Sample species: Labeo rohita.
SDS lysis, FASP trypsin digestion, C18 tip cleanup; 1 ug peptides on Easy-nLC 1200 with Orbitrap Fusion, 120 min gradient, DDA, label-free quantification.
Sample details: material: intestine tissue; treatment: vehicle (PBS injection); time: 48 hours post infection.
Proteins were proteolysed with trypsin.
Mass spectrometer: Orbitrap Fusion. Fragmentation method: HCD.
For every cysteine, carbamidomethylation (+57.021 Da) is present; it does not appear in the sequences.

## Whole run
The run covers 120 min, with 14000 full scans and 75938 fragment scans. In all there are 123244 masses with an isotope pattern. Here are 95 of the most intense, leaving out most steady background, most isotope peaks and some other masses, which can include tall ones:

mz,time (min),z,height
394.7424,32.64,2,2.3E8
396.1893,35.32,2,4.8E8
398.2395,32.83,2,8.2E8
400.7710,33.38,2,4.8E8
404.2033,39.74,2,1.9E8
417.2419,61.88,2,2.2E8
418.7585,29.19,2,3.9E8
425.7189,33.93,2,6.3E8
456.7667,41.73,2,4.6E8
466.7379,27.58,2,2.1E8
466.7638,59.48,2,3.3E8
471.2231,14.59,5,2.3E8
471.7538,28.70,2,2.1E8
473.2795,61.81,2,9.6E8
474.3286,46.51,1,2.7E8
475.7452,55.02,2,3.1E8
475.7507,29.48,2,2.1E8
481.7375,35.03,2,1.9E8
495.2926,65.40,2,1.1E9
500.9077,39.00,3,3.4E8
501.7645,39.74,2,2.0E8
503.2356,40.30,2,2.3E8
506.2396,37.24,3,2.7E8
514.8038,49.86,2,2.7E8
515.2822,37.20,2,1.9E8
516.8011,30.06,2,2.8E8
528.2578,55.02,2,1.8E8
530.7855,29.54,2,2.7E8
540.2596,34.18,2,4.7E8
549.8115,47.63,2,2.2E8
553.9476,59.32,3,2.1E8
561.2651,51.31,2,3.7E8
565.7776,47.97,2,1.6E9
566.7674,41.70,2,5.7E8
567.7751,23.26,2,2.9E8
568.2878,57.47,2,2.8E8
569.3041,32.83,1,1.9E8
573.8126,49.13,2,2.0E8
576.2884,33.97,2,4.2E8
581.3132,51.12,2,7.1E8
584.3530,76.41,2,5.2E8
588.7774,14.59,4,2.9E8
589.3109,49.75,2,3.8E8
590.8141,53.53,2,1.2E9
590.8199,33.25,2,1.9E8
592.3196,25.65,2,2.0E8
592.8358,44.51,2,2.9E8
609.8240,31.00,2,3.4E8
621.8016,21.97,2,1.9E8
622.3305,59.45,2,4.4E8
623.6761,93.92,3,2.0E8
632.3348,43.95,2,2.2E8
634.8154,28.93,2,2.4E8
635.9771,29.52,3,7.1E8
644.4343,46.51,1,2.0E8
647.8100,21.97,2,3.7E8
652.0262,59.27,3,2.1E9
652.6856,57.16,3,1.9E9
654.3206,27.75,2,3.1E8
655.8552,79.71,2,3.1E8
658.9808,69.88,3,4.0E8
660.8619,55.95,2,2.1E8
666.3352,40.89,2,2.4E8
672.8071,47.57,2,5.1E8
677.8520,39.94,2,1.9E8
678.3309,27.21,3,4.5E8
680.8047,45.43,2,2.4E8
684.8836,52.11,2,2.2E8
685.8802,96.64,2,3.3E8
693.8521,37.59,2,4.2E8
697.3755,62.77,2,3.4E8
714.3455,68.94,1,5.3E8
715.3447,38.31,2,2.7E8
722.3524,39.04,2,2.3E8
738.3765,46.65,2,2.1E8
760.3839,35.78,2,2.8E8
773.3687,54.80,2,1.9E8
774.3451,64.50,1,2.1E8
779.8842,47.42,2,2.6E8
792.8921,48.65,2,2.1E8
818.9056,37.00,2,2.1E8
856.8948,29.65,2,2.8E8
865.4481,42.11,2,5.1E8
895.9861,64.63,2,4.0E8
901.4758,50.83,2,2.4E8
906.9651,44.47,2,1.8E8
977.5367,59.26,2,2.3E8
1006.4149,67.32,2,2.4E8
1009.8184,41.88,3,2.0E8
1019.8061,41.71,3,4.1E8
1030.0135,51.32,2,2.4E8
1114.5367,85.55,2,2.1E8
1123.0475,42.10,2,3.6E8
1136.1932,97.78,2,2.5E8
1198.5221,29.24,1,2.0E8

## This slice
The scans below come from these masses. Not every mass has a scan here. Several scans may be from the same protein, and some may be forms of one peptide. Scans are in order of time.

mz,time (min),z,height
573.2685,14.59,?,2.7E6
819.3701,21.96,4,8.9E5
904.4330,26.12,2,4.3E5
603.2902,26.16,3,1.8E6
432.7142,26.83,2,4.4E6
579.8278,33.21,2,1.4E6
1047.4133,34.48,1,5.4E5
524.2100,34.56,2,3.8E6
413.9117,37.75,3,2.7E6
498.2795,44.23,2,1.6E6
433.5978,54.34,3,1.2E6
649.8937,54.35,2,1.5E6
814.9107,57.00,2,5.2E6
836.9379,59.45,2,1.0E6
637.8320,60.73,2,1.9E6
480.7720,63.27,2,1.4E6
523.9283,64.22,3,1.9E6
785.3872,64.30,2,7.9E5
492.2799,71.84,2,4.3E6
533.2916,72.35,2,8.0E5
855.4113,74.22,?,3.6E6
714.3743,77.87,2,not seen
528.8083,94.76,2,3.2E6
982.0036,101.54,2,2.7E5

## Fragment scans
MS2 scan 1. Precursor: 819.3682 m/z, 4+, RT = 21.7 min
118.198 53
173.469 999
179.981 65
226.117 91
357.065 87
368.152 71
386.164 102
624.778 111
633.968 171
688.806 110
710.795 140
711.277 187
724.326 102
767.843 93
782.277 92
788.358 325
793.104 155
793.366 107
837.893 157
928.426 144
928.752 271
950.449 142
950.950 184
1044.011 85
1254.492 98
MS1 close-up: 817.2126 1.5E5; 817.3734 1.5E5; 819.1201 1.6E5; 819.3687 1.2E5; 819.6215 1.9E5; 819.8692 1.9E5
Best candidate: no reliable match

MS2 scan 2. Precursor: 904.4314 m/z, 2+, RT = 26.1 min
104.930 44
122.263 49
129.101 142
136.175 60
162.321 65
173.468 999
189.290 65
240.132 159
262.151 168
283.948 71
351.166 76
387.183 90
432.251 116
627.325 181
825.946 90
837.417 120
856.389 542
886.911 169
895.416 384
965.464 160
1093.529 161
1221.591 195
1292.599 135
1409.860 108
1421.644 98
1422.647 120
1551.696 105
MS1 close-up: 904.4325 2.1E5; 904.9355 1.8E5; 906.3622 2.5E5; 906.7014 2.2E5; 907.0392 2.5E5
Best candidate: EKEEAQQQYNQAVSR, 0.99
Protein: Inter-alpha-trypsin inhibitor heavy chain H3 (H4Q32_023225, A0ABQ8M8F2)
Fragment annotation:
b2-H2O: 240.132
y2: 262.151
b3: 387.183
y4: 432.251
y7: 837.417
precursor-H2O^2: 895.416
y8: 965.464
y9: 1093.529
y10: 1221.591
y11: 1292.599
y12: 1421.644
y12 isotope: 1422.647

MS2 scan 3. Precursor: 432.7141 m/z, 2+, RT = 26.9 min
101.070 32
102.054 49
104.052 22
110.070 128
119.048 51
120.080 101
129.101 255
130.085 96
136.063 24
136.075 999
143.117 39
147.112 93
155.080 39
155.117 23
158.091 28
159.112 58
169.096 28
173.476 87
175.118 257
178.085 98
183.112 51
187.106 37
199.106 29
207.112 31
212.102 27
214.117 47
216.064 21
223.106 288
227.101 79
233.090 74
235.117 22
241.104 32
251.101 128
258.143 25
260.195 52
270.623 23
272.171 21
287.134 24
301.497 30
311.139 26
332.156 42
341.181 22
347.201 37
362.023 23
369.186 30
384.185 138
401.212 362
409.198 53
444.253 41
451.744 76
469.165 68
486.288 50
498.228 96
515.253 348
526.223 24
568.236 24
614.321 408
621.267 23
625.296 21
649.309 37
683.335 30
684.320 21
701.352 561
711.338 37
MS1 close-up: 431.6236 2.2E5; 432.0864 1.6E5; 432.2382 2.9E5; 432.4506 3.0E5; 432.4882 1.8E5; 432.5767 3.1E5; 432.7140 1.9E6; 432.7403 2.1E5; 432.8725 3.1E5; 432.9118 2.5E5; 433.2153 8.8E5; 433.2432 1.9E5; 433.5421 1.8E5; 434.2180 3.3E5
Best candidate: YSVNPER, 0.99
Protein: Neutral cholesterol ester hydrolase 1 (ROHU_000611, A0A498P431)
Fragment annotation:
Imm-E: 102.054
Imm-Y: 136.075
y1-NH3: 158.091
internal-SV-CO: 159.112
internal-SV-H2O: 169.096
y1: 175.118
internal-SV: 187.106
internal-PE-CO: 199.106
internal-NP: 212.102
internal-VN: 214.117
a2: 223.106
internal-PE: 227.101
b2-H2O: 233.090
b2: 251.101
y2-NH3: 287.134
b3-H2O: 332.156
y3-NH3: 384.185
y3: 401.212
y4-NH3: 498.228
y4: 515.253
y5: 614.321
y6-H2O: 683.335
y6-NH3: 684.320
y6: 701.352

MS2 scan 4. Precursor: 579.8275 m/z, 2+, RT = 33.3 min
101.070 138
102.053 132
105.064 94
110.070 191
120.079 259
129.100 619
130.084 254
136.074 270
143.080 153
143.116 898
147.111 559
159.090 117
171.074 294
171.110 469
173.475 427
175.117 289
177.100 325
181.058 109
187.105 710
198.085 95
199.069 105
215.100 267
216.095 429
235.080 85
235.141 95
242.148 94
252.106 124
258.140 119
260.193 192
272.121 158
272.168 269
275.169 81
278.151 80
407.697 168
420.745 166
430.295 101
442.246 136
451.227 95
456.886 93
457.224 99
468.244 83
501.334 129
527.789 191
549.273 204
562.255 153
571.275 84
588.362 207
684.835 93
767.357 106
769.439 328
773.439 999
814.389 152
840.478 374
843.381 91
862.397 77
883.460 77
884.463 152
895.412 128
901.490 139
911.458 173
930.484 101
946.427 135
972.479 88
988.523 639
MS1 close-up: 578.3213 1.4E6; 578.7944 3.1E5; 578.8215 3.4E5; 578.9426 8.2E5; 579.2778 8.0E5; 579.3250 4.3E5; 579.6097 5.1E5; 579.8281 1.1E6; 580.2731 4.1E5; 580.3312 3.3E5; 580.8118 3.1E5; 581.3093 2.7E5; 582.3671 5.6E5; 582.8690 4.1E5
Best candidate: AVSQGQSAGLIK, 0.99
Protein: Inter-alpha-trypsin inhibitor heavy chain H3 (H4Q32_023225, A0ABQ8M8F2)
Fragment annotation:
Imm-Q: 101.070
y1-H2O: 129.100
y1-NH3: 130.084
a2: 143.116
y1: 147.111
b2: 171.110
internal-SAG-H2O: 198.085
internal-SAG: 216.095
internal-AGL: 242.148
b3: 258.140
y2: 260.193
y4: 430.295
y9-H2O^2: 442.246
y5: 501.334
b6: 571.275
y6: 588.362
y8: 773.439
y9-NH3: 884.463
y9: 901.490
y10: 988.523

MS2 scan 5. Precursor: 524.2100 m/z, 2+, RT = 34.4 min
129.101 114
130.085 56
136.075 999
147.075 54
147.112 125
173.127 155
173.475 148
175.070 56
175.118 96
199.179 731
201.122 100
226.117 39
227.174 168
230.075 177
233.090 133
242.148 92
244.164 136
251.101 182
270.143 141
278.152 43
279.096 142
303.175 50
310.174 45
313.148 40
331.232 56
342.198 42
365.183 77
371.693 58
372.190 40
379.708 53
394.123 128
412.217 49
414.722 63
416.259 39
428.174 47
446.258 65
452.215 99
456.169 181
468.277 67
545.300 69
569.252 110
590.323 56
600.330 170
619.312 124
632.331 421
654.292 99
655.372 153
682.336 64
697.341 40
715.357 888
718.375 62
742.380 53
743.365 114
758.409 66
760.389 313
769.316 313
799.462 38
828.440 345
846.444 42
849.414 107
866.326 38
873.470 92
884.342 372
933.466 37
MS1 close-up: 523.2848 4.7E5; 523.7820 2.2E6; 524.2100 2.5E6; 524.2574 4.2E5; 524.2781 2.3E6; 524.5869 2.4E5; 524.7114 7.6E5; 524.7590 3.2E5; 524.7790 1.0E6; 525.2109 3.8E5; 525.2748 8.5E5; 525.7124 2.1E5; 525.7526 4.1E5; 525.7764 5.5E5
Best candidate: YDDMASAM[Oxidation]K, 0.85; alternatively something unlisted, 0.15
Protein: 14-3-3 protein gamma (H4Q32_022514, A0ABQ8MBJ8)
Fragment annotation:
y1-H2O: 129.101
y1-NH3: 130.085
Imm-Y: 136.075
y1: 147.112
a2: 251.101
b2: 279.096
y3: 365.183
b3: 394.123
y4: 452.215
y6: 654.292
y7: 769.316
y8-H2O: 866.326
y8: 884.342

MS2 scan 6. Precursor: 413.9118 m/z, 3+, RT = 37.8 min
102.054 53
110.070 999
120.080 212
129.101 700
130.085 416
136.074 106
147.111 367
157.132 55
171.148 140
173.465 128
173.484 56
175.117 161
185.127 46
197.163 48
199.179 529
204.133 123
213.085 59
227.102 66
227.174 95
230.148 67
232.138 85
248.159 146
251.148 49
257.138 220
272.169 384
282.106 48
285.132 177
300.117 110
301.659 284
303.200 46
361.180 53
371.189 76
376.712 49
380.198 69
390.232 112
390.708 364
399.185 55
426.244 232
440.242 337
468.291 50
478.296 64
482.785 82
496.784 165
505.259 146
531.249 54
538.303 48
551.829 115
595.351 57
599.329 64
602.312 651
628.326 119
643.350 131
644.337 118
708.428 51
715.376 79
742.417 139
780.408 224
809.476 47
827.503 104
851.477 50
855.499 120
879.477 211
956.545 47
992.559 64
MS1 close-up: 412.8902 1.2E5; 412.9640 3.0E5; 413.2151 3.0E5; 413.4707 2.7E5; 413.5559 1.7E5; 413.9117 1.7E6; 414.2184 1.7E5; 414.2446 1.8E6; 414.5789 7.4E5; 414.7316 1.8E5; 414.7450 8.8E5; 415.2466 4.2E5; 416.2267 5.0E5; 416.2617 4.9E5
Best candidate: HFLRPEVLTK, 0.99
Protein: Neutral cholesterol ester hydrolase 1 (ROHU_000611, A0A498P431)
Fragment annotation:
Imm-E: 102.054
Imm-H: 110.070
Imm-F: 120.080
y1-H2O: 129.101
y1-NH3: 130.085
y1: 147.111
internal-PE: 227.102
y2-H2O: 230.148
y2: 248.159
a2: 257.138
b2: 285.132
b6^2: 390.708
b7^2: 440.242
y8^2: 478.296
b8^2: 496.784
b9-H2O^2: 538.303
y9^2: 551.829
b6: 780.408
a7: 851.477
b7: 879.477
b8: 992.559
Looks chimeric with: LIPDSVGK [z=2] - y2 204.133, b2 227.174, y3 303.200, y4 390.232, y5 505.259, y6 602.312

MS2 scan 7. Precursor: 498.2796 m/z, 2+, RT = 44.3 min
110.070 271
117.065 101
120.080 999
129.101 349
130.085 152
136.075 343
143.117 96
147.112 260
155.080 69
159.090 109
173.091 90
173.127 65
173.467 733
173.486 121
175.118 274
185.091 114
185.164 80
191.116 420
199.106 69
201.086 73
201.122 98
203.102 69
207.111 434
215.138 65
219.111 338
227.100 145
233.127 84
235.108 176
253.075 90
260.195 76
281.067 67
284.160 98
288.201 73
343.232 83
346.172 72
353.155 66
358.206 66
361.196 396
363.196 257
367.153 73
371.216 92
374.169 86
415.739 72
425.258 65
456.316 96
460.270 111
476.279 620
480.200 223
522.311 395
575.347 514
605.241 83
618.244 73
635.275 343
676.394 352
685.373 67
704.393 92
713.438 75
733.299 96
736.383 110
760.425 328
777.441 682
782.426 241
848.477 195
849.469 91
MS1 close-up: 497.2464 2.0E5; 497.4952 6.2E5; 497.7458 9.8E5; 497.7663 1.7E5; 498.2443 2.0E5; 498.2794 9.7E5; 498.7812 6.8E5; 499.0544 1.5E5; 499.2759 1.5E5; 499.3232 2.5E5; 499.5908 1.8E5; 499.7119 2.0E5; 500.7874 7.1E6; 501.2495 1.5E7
Best candidate: FATTVITSR, 0.99
Protein: a variant or close relative of Inter-alpha-trypsin inhibitor heavy chain H3 (H4Q32_023225, A0ABQ8M8F2)
Fragment annotation:
Imm-F: 120.080
internal-AT-H2O: 155.080
internal-AT: 173.091
internal-TV-CO: 173.127
y1: 175.118
internal-TT-H2O: 185.091
a2: 191.116
internal-TV: 201.122
internal-TT: 203.102
internal-IT: 215.138
b2: 219.111
y3-NH3: 346.172
y3: 363.196
y8-H2O^2: 415.739
y4: 476.279
y5: 575.347
y6: 676.394
y7: 777.441
y8: 848.477

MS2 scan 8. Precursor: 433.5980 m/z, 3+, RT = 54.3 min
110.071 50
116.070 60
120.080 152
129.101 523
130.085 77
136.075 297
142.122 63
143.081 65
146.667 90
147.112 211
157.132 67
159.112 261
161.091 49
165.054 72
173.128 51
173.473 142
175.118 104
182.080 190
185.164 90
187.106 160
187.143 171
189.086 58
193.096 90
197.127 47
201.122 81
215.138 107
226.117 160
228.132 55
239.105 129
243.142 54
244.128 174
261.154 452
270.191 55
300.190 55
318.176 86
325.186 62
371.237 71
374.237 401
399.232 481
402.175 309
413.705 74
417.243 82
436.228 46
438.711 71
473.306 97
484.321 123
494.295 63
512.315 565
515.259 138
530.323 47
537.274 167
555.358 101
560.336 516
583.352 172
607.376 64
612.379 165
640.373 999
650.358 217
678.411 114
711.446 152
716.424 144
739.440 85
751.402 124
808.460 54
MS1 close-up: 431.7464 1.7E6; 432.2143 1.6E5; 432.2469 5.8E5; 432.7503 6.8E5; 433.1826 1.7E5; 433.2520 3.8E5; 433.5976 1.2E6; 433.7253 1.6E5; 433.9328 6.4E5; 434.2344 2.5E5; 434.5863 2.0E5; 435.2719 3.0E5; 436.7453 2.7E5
Best candidate: RLELAGVSVINK, 0.99
Protein: Neutral cholesterol ester hydrolase 1 (ROHU_000611, A0A498P431)
Fragment annotation:
y1-H2O: 129.101
y1-NH3: 130.085
y1: 147.112
internal-VS-CO: 159.112
internal-VS: 187.106
internal-IN: 228.132
y2-H2O: 243.142
y2-NH3: 244.128
y2: 261.154
b2: 270.191
internal-SVI: 300.190
a3: 371.237
y3: 374.237
b3: 399.232
y4: 473.306
a4: 484.321
b4: 512.315
a5: 555.358
y5: 560.336
b5: 583.352
a6: 612.379
b6: 640.373
a7: 711.446
y7: 716.424
b7: 739.440
b8-H2O: 808.460
Looks chimeric with: LTLTFNR [z=2] - y1 175.118, b2 215.138, y3 436.228, y4 537.274, y5 650.358, y6 751.402

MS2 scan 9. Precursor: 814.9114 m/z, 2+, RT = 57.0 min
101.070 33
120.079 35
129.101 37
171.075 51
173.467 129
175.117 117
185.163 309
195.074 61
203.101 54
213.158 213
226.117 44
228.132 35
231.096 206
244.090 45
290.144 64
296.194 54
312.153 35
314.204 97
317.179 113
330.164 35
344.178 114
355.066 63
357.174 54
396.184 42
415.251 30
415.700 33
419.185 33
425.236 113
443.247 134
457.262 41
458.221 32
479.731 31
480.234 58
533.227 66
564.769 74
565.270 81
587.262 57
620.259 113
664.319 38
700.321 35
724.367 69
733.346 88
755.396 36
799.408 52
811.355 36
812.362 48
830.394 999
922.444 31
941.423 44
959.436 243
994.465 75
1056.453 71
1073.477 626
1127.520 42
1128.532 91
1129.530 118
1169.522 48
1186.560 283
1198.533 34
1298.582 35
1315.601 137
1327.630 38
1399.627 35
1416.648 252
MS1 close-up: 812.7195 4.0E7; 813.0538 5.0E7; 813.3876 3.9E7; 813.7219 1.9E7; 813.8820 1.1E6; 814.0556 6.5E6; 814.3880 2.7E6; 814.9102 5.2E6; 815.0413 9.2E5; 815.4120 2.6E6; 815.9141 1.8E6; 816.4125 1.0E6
Best candidate: LVTELNEPLSNEDR, 0.99
Protein: 14-3-3 protein gamma (H4Q32_022514, A0ABQ8MBJ8)
Fragment annotation:
y1: 175.117
a2: 185.163
internal-TE-CO: 203.101
b2: 213.158
internal-LN: 228.132
internal-TE: 231.096
internal-NE: 244.090
y2: 290.144
b3-H2O: 296.194
internal-VTE-H2O: 312.153
b3: 314.204
internal-VTE: 330.164
internal-TEL: 344.178
internal-ELN: 357.174
a4: 415.251
y7^2: 415.700
y3: 419.185
b4-H2O: 425.236
b4: 443.247
internal-TELN: 458.221
y4: 533.227
y5: 620.259
y12-NH3^2: 700.321
y6: 733.346
b7: 799.408
y7: 830.394
y8-H2O: 941.423
y8: 959.436
y9-NH3: 1056.453
y9: 1073.477
y10: 1186.560
y11-NH3: 1298.582
y11: 1315.601
y12-NH3: 1399.627
y12: 1416.648

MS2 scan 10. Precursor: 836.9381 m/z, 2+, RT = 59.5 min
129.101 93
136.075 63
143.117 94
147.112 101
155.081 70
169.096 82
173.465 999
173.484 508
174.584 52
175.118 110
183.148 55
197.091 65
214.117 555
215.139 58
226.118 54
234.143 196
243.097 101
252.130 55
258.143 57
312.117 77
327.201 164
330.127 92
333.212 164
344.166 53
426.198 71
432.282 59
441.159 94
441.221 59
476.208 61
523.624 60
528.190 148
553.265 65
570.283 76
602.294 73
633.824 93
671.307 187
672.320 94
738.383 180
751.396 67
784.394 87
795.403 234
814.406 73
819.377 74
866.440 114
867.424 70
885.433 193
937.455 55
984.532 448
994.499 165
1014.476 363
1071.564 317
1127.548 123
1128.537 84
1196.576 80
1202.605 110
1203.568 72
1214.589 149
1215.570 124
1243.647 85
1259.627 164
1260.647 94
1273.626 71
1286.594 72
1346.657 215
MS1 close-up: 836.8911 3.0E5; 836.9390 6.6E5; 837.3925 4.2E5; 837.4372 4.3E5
Best candidate: VNLSGMSPNNNLVVSK, 0.99
Protein: Leukocyte elastase inhibitor (ROHU_008367, A0A498MB31)
Fragment annotation:
y1-H2O: 129.101
y1: 147.112
b2-NH3: 197.091
b2: 214.117
y2: 234.143
internal-LSG: 258.143
b3: 327.201
y3: 333.212
y4: 432.282
internal-PNNNL: 553.265
b6: 602.294
b7-H2O: 671.307
y9: 984.532
b10: 1014.476
y10: 1071.564
y11: 1202.605
y12: 1259.627
y13: 1346.657

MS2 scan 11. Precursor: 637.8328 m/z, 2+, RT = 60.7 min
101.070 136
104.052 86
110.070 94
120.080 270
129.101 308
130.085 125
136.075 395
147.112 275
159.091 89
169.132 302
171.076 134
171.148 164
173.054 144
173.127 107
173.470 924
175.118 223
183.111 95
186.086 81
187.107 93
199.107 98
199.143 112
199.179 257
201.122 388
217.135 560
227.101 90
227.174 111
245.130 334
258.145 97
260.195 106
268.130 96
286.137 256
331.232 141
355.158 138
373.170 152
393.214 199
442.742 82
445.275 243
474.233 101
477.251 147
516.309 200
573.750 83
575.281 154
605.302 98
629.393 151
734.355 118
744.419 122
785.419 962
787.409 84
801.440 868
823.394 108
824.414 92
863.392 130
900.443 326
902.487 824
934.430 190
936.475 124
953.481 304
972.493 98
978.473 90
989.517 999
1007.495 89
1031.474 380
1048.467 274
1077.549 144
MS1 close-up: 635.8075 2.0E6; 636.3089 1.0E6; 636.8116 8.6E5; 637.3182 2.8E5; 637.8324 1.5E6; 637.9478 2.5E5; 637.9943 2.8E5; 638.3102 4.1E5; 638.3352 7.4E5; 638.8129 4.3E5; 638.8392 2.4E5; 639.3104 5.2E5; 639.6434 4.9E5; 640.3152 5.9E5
Best candidate: GDLSTGDLANAIK, 0.99
Protein: Inter-alpha-trypsin inhibitor heavy chain H3 (H4Q32_023225, A0ABQ8M8F2)
Fragment annotation:
y1-H2O: 129.101
y1-NH3: 130.085
y1: 147.112
b2: 173.054
a3: 258.145
y2: 260.195
b3-H2O: 268.130
b3: 286.137
y3: 331.232
b4-H2O: 355.158
b4: 373.170
y9-H2O^2: 442.742
y4: 445.275
y5: 516.309
y6: 629.393
y7: 744.419
y8: 801.440
y9: 902.487
y10-NH3: 972.493
y10: 989.517

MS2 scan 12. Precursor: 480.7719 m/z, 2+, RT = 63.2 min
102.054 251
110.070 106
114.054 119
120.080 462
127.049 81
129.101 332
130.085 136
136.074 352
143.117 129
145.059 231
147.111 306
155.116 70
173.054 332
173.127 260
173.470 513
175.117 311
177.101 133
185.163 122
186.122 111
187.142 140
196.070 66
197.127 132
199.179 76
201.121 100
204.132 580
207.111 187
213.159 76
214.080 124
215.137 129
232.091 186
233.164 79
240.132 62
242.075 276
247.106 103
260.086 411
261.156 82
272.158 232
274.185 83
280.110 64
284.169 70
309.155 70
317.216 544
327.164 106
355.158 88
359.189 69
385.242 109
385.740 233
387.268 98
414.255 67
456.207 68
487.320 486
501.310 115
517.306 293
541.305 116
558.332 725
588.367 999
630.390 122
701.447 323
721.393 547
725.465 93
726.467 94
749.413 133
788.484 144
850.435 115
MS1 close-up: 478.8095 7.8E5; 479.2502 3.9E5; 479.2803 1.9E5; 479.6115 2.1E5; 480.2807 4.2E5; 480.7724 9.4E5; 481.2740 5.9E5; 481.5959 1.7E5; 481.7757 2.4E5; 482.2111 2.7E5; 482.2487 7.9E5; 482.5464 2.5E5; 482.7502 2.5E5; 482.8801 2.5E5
Best candidate: DGSLTGILGK, 0.99
Protein: Inter-alpha-trypsin inhibitor heavy chain H3 (H4Q32_023225, A0ABQ8M8F2)
Fragment annotation:
y1-H2O: 129.101
y1-NH3: 130.085
a2: 145.059
y1: 147.111
b2: 173.054
internal-SL-CO: 173.127
y2-H2O: 186.122
internal-LT-CO: 187.142
internal-LT-H2O: 197.127
internal-SL: 201.121
y2: 204.132
internal-LT: 215.137
a3: 232.091
b3-H2O: 242.075
b3: 260.086
internal-LTG: 272.158
y3: 317.216
b4-H2O: 355.158
internal-GSLT: 359.189
internal-LTGI: 385.242
y8-H2O^2: 385.740
b5-H2O: 456.207
y5: 487.320
y6: 588.367
y7: 701.447
y8: 788.484

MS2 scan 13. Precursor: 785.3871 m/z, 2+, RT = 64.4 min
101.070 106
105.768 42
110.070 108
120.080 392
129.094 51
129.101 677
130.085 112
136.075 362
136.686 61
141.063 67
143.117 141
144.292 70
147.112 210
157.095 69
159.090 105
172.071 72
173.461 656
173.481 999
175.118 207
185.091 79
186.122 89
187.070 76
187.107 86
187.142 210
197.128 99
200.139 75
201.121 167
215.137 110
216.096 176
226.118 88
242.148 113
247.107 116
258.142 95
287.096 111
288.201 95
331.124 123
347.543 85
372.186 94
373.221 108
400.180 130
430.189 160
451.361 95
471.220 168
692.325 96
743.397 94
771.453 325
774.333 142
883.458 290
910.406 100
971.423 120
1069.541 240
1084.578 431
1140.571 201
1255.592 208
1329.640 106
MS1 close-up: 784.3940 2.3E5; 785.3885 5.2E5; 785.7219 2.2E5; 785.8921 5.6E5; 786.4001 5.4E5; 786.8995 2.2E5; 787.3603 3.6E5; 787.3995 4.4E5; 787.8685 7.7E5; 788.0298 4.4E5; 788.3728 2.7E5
Best candidate: ADKDAWVTFYPTR, 0.99
Protein: Inter-alpha-trypsin inhibitor heavy chain H3 (H4Q32_023225, A0ABQ8M8F2)
Fragment annotation:
Imm-F: 120.080
Imm-Y: 136.075
Imm-W: 159.090
y1: 175.118
b2: 187.070
y3: 373.221
b4: 430.189
y7: 883.458
y8: 1069.541
y9: 1140.571
y10: 1255.592

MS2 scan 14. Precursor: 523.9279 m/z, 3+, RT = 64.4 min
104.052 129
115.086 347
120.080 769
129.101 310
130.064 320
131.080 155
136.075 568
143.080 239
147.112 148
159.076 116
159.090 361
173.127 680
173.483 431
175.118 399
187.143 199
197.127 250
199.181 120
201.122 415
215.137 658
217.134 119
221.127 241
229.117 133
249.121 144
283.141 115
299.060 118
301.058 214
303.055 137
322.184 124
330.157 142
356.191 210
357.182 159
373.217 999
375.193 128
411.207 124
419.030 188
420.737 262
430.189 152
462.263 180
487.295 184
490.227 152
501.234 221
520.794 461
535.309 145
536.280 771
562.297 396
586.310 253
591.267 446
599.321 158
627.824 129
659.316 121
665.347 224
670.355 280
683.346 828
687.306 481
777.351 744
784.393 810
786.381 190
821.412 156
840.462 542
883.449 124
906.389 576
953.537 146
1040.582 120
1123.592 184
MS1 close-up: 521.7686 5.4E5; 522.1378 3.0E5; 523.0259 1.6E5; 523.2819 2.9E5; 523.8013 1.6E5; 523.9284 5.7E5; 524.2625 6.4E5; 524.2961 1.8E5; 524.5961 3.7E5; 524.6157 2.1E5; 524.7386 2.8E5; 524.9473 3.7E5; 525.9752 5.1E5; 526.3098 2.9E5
Same neutral mass as scan 13, in a different charge state and at about the same time. Shared peaks include scan 13's b4, y1 and y3.
Best candidate: ADKDAWVTFYPTR, 0.99
Protein: Inter-alpha-trypsin inhibitor heavy chain H3 (H4Q32_023225, A0ABQ8M8F2)
Fragment annotation:
Imm-F: 120.080
Imm-Y: 136.075
a2: 159.076
Imm-W: 159.090
y1: 175.118
y3-NH3: 356.191
y3: 373.217
b4: 430.189
y4: 536.280
y5: 683.346
b6: 687.306
y6: 784.393

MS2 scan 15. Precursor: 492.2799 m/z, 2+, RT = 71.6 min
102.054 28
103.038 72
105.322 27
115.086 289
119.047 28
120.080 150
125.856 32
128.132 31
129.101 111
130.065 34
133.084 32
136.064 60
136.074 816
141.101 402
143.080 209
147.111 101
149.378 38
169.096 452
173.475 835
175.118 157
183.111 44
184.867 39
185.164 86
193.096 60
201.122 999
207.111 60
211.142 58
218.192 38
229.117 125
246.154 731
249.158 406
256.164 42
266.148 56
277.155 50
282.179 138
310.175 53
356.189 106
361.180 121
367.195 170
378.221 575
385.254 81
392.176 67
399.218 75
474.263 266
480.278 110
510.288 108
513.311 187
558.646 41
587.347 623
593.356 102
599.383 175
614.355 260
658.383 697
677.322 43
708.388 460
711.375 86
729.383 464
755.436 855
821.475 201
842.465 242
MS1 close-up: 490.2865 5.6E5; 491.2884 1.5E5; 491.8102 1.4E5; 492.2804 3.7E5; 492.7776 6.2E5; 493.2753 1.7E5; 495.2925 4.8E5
Best candidate: DIPALLDAR, 0.99
Protein: Neutral cholesterol ester hydrolase 1 (ROHU_000611, A0A498P431)
Fragment annotation:
internal-PA-CO: 141.101
internal-PA: 169.096
y1: 175.118
a2: 201.122
internal-IP: 211.142
b2: 229.117
y2: 246.154
internal-IPA: 282.179
y3: 361.180
y7^2: 378.221
y4: 474.263
b5: 510.288
y5: 587.347
y6: 658.383
y7: 755.436
Looks chimeric with: YLDLLGYK [z=2] - y1 147.111, b2 277.155, y2 310.175, y3 367.195, b3 392.176, y4 480.278, y6 708.388, y7 821.475

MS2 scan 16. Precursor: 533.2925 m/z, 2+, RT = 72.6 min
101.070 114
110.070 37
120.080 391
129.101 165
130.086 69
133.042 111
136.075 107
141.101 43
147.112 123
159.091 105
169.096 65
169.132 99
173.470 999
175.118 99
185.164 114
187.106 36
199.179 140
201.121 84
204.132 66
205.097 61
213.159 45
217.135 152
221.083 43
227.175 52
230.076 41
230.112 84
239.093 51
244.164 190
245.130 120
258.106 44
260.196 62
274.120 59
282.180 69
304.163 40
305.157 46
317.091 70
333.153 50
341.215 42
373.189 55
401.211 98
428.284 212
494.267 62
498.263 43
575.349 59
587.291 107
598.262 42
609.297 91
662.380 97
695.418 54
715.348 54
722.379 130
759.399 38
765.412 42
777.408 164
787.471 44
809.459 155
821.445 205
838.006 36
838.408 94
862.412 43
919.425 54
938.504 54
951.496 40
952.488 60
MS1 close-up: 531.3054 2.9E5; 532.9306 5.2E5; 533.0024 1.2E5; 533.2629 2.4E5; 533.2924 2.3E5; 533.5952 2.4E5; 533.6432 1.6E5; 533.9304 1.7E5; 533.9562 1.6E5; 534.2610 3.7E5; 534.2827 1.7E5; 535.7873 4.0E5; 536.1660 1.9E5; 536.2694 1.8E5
Best candidate: LMVLDATFR, 0.99
Protein: Neutral cholesterol ester hydrolase 1 (ROHU_000611, A0A498P431)
Fragment annotation:
Imm-F: 120.080
y1: 175.118
a2: 217.135
b2: 245.130
y5^2: 305.157
y4: 494.267
y5: 609.297
y6: 722.379
y7: 821.445
y8: 952.488
Looks chimeric with: VLCSSCLDSFPALK [z=3] - y1 147.112, b2 213.159, y2 260.196, b3 373.189, y4 428.284, y5 575.349, y6 662.380, y7 777.408

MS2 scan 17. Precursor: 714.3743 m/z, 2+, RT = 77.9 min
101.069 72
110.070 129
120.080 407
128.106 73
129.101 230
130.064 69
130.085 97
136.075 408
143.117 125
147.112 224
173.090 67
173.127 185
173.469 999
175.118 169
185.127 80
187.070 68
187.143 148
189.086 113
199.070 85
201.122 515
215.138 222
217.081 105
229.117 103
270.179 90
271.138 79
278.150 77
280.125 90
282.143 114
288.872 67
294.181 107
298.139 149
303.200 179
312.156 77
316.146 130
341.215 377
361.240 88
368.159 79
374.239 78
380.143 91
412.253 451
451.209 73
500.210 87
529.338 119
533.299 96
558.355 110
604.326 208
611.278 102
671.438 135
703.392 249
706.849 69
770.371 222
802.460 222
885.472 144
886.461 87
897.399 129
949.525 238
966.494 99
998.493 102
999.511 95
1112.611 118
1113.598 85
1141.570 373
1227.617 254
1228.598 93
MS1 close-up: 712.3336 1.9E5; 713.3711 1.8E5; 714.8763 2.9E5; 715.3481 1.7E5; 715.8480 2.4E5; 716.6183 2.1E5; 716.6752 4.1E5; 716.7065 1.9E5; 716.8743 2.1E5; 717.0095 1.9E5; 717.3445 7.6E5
Best candidate: VTDYFVVAGLTDK, 0.99
Protein: DENN domain-containing 4C isoform X1 (ROHU_008440, A0A498MAQ4)
Fragment annotation:
Imm-F: 120.080
y1-H2O: 129.101
y1-NH3: 130.085
Imm-Y: 136.075
y1: 147.112
a2: 173.127
b2: 201.122
internal-VVA: 270.179
b3-H2O: 298.139
b3: 316.146
internal-VAGL: 341.215
internal-TDY: 380.143
y6: 604.326
y7: 703.392
y8: 802.460
y9: 949.525
y11: 1227.617

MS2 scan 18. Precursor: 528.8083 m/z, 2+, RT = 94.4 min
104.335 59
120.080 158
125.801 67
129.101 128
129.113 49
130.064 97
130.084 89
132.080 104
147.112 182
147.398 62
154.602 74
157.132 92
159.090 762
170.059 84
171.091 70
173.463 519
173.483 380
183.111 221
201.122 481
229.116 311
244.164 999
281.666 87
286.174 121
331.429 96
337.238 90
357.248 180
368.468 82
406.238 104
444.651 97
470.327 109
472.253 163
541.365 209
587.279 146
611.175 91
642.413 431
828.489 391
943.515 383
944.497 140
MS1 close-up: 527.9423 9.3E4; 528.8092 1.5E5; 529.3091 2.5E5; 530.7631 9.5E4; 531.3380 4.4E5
Best candidate: LDWTALLPK, 0.99
Protein: Neutral cholesterol ester hydrolase 1 (ROHU_000611, A0A498P431)
Fragment annotation:
y1-H2O: 129.101
y1-NH3: 130.084
y1: 147.112
Imm-W: 159.090
a2: 201.122
b2: 229.116
y2: 244.164
internal-TAL: 286.174
y3: 357.248
y7-NH3^2: 406.238
y4: 470.327
internal-WTAL: 472.253
y5: 541.365
b5: 587.279
y6: 642.413
y7: 828.489
y8: 943.515

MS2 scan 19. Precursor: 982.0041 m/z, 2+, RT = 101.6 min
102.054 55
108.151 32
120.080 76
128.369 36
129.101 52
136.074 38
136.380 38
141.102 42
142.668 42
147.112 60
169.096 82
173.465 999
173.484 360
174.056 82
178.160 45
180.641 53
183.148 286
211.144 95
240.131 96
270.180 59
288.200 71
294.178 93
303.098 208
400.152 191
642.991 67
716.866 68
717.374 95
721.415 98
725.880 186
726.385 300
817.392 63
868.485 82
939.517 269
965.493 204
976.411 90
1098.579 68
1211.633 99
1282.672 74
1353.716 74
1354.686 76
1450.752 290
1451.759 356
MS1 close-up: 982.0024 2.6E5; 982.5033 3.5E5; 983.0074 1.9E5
Best candidate: [Acetyl]-MEPLPAANTQFSLNLFK, 0.99
Protein: Leukocyte elastase inhibitor (ROHU_008367, A0A498MB31)
Fragment annotation:
Imm-E: 102.054
Imm-F: 120.080
y1-H2O: 129.101
y1: 147.112
b1: 174.056
internal-PAA: 240.131
y2: 294.178
b2: 303.098
b3: 400.152
y13-H2O^2: 716.866
y13-NH3^2: 717.374
y6: 721.415
y13^2: 725.880
y13^2 isotope: 726.385
y7: 868.485
y10: 1211.633
y11: 1282.672
y12: 1353.716
y13: 1450.752
y13 isotope: 1451.759

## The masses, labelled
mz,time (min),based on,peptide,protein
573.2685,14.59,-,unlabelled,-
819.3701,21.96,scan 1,unlabelled,-
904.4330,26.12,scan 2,EKEEAQQQYNQAVSR,Inter-alpha-trypsin inhibitor heavy chain H3 (A0ABQ8M8F2)
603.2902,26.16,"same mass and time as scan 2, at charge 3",EKEEAQQQYNQAVSR,Inter-alpha-trypsin inhibitor heavy chain H3 (A0ABQ8M8F2)
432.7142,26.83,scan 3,YSVNPER,Neutral cholesterol ester hydrolase 1 (A0A498P431)
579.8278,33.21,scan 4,AVSQGQSAGLIK,Inter-alpha-trypsin inhibitor heavy chain H3 (A0ABQ8M8F2)
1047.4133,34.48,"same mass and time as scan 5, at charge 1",YDDMASAM[Oxidation]K,14-3-3 protein gamma (A0ABQ8MBJ8)
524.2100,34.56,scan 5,YDDMASAM[Oxidation]K,14-3-3 protein gamma (A0ABQ8MBJ8)
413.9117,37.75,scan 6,HFLRPEVLTK,Neutral cholesterol ester hydrolase 1 (A0A498P431)
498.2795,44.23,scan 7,FATTVITSR,a variant or close relative of Inter-alpha-trypsin inhibitor heavy chain H3 (A0ABQ8M8F2)
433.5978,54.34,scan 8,RLELAGVSVINK,Neutral cholesterol ester hydrolase 1 (A0A498P431)
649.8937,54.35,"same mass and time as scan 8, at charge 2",RLELAGVSVINK,Neutral cholesterol ester hydrolase 1 (A0A498P431)
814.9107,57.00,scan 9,LVTELNEPLSNEDR,14-3-3 protein gamma (A0ABQ8MBJ8)
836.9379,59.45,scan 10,VNLSGMSPNNNLVVSK,Leukocyte elastase inhibitor (A0A498MB31)
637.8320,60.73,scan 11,GDLSTGDLANAIK,Inter-alpha-trypsin inhibitor heavy chain H3 (A0ABQ8M8F2)
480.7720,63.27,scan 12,DGSLTGILGK,Inter-alpha-trypsin inhibitor heavy chain H3 (A0ABQ8M8F2)
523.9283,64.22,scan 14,ADKDAWVTFYPTR,Inter-alpha-trypsin inhibitor heavy chain H3 (A0ABQ8M8F2)
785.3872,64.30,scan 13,ADKDAWVTFYPTR,Inter-alpha-trypsin inhibitor heavy chain H3 (A0ABQ8M8F2)
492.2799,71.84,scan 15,DIPALLDAR,Neutral cholesterol ester hydrolase 1 (A0A498P431)
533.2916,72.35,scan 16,LMVLDATFR,Neutral cholesterol ester hydrolase 1 (A0A498P431)
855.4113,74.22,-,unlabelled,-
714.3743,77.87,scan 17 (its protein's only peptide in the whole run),VTDYFVVAGLTDK,DENN domain-containing 4C isoform X1 (A0A498MAQ4) (rests on one peptide)
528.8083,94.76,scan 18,LDWTALLPK,Neutral cholesterol ester hydrolase 1 (A0A498P431)
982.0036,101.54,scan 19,[Acetyl]-MEPLPAANTQFSLNLFK,Leukocyte elastase inhibitor (A0A498MB31)

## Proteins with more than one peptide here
- Scans 2, 4, 7, 11, 12, 13 and 14: 6 peptides of Inter-alpha-trypsin inhibitor heavy chain H3 (H4Q32_023225, A0ABQ8M8F2) or of its close relatives.
- Scans 3, 6, 8, 15, 16 and 18: 6 peptides of Neutral cholesterol ester hydrolase 1 (ROHU_000611, A0A498P431). These scans cover residues 34-42, 168-184, 286-294, 315-323 and 360-371 of its 408 residues.
- Scans 5 and 9: 2 peptides of 14-3-3 protein gamma (H4Q32_022514, A0ABQ8MBJ8). These scans cover residues 20-42 of its 246 residues.
- Scans 10 and 19: 2 peptides of Leukocyte elastase inhibitor (ROHU_008367, A0A498MB31). These scans cover residues 1-17 and 637-652 of its 1039 residues.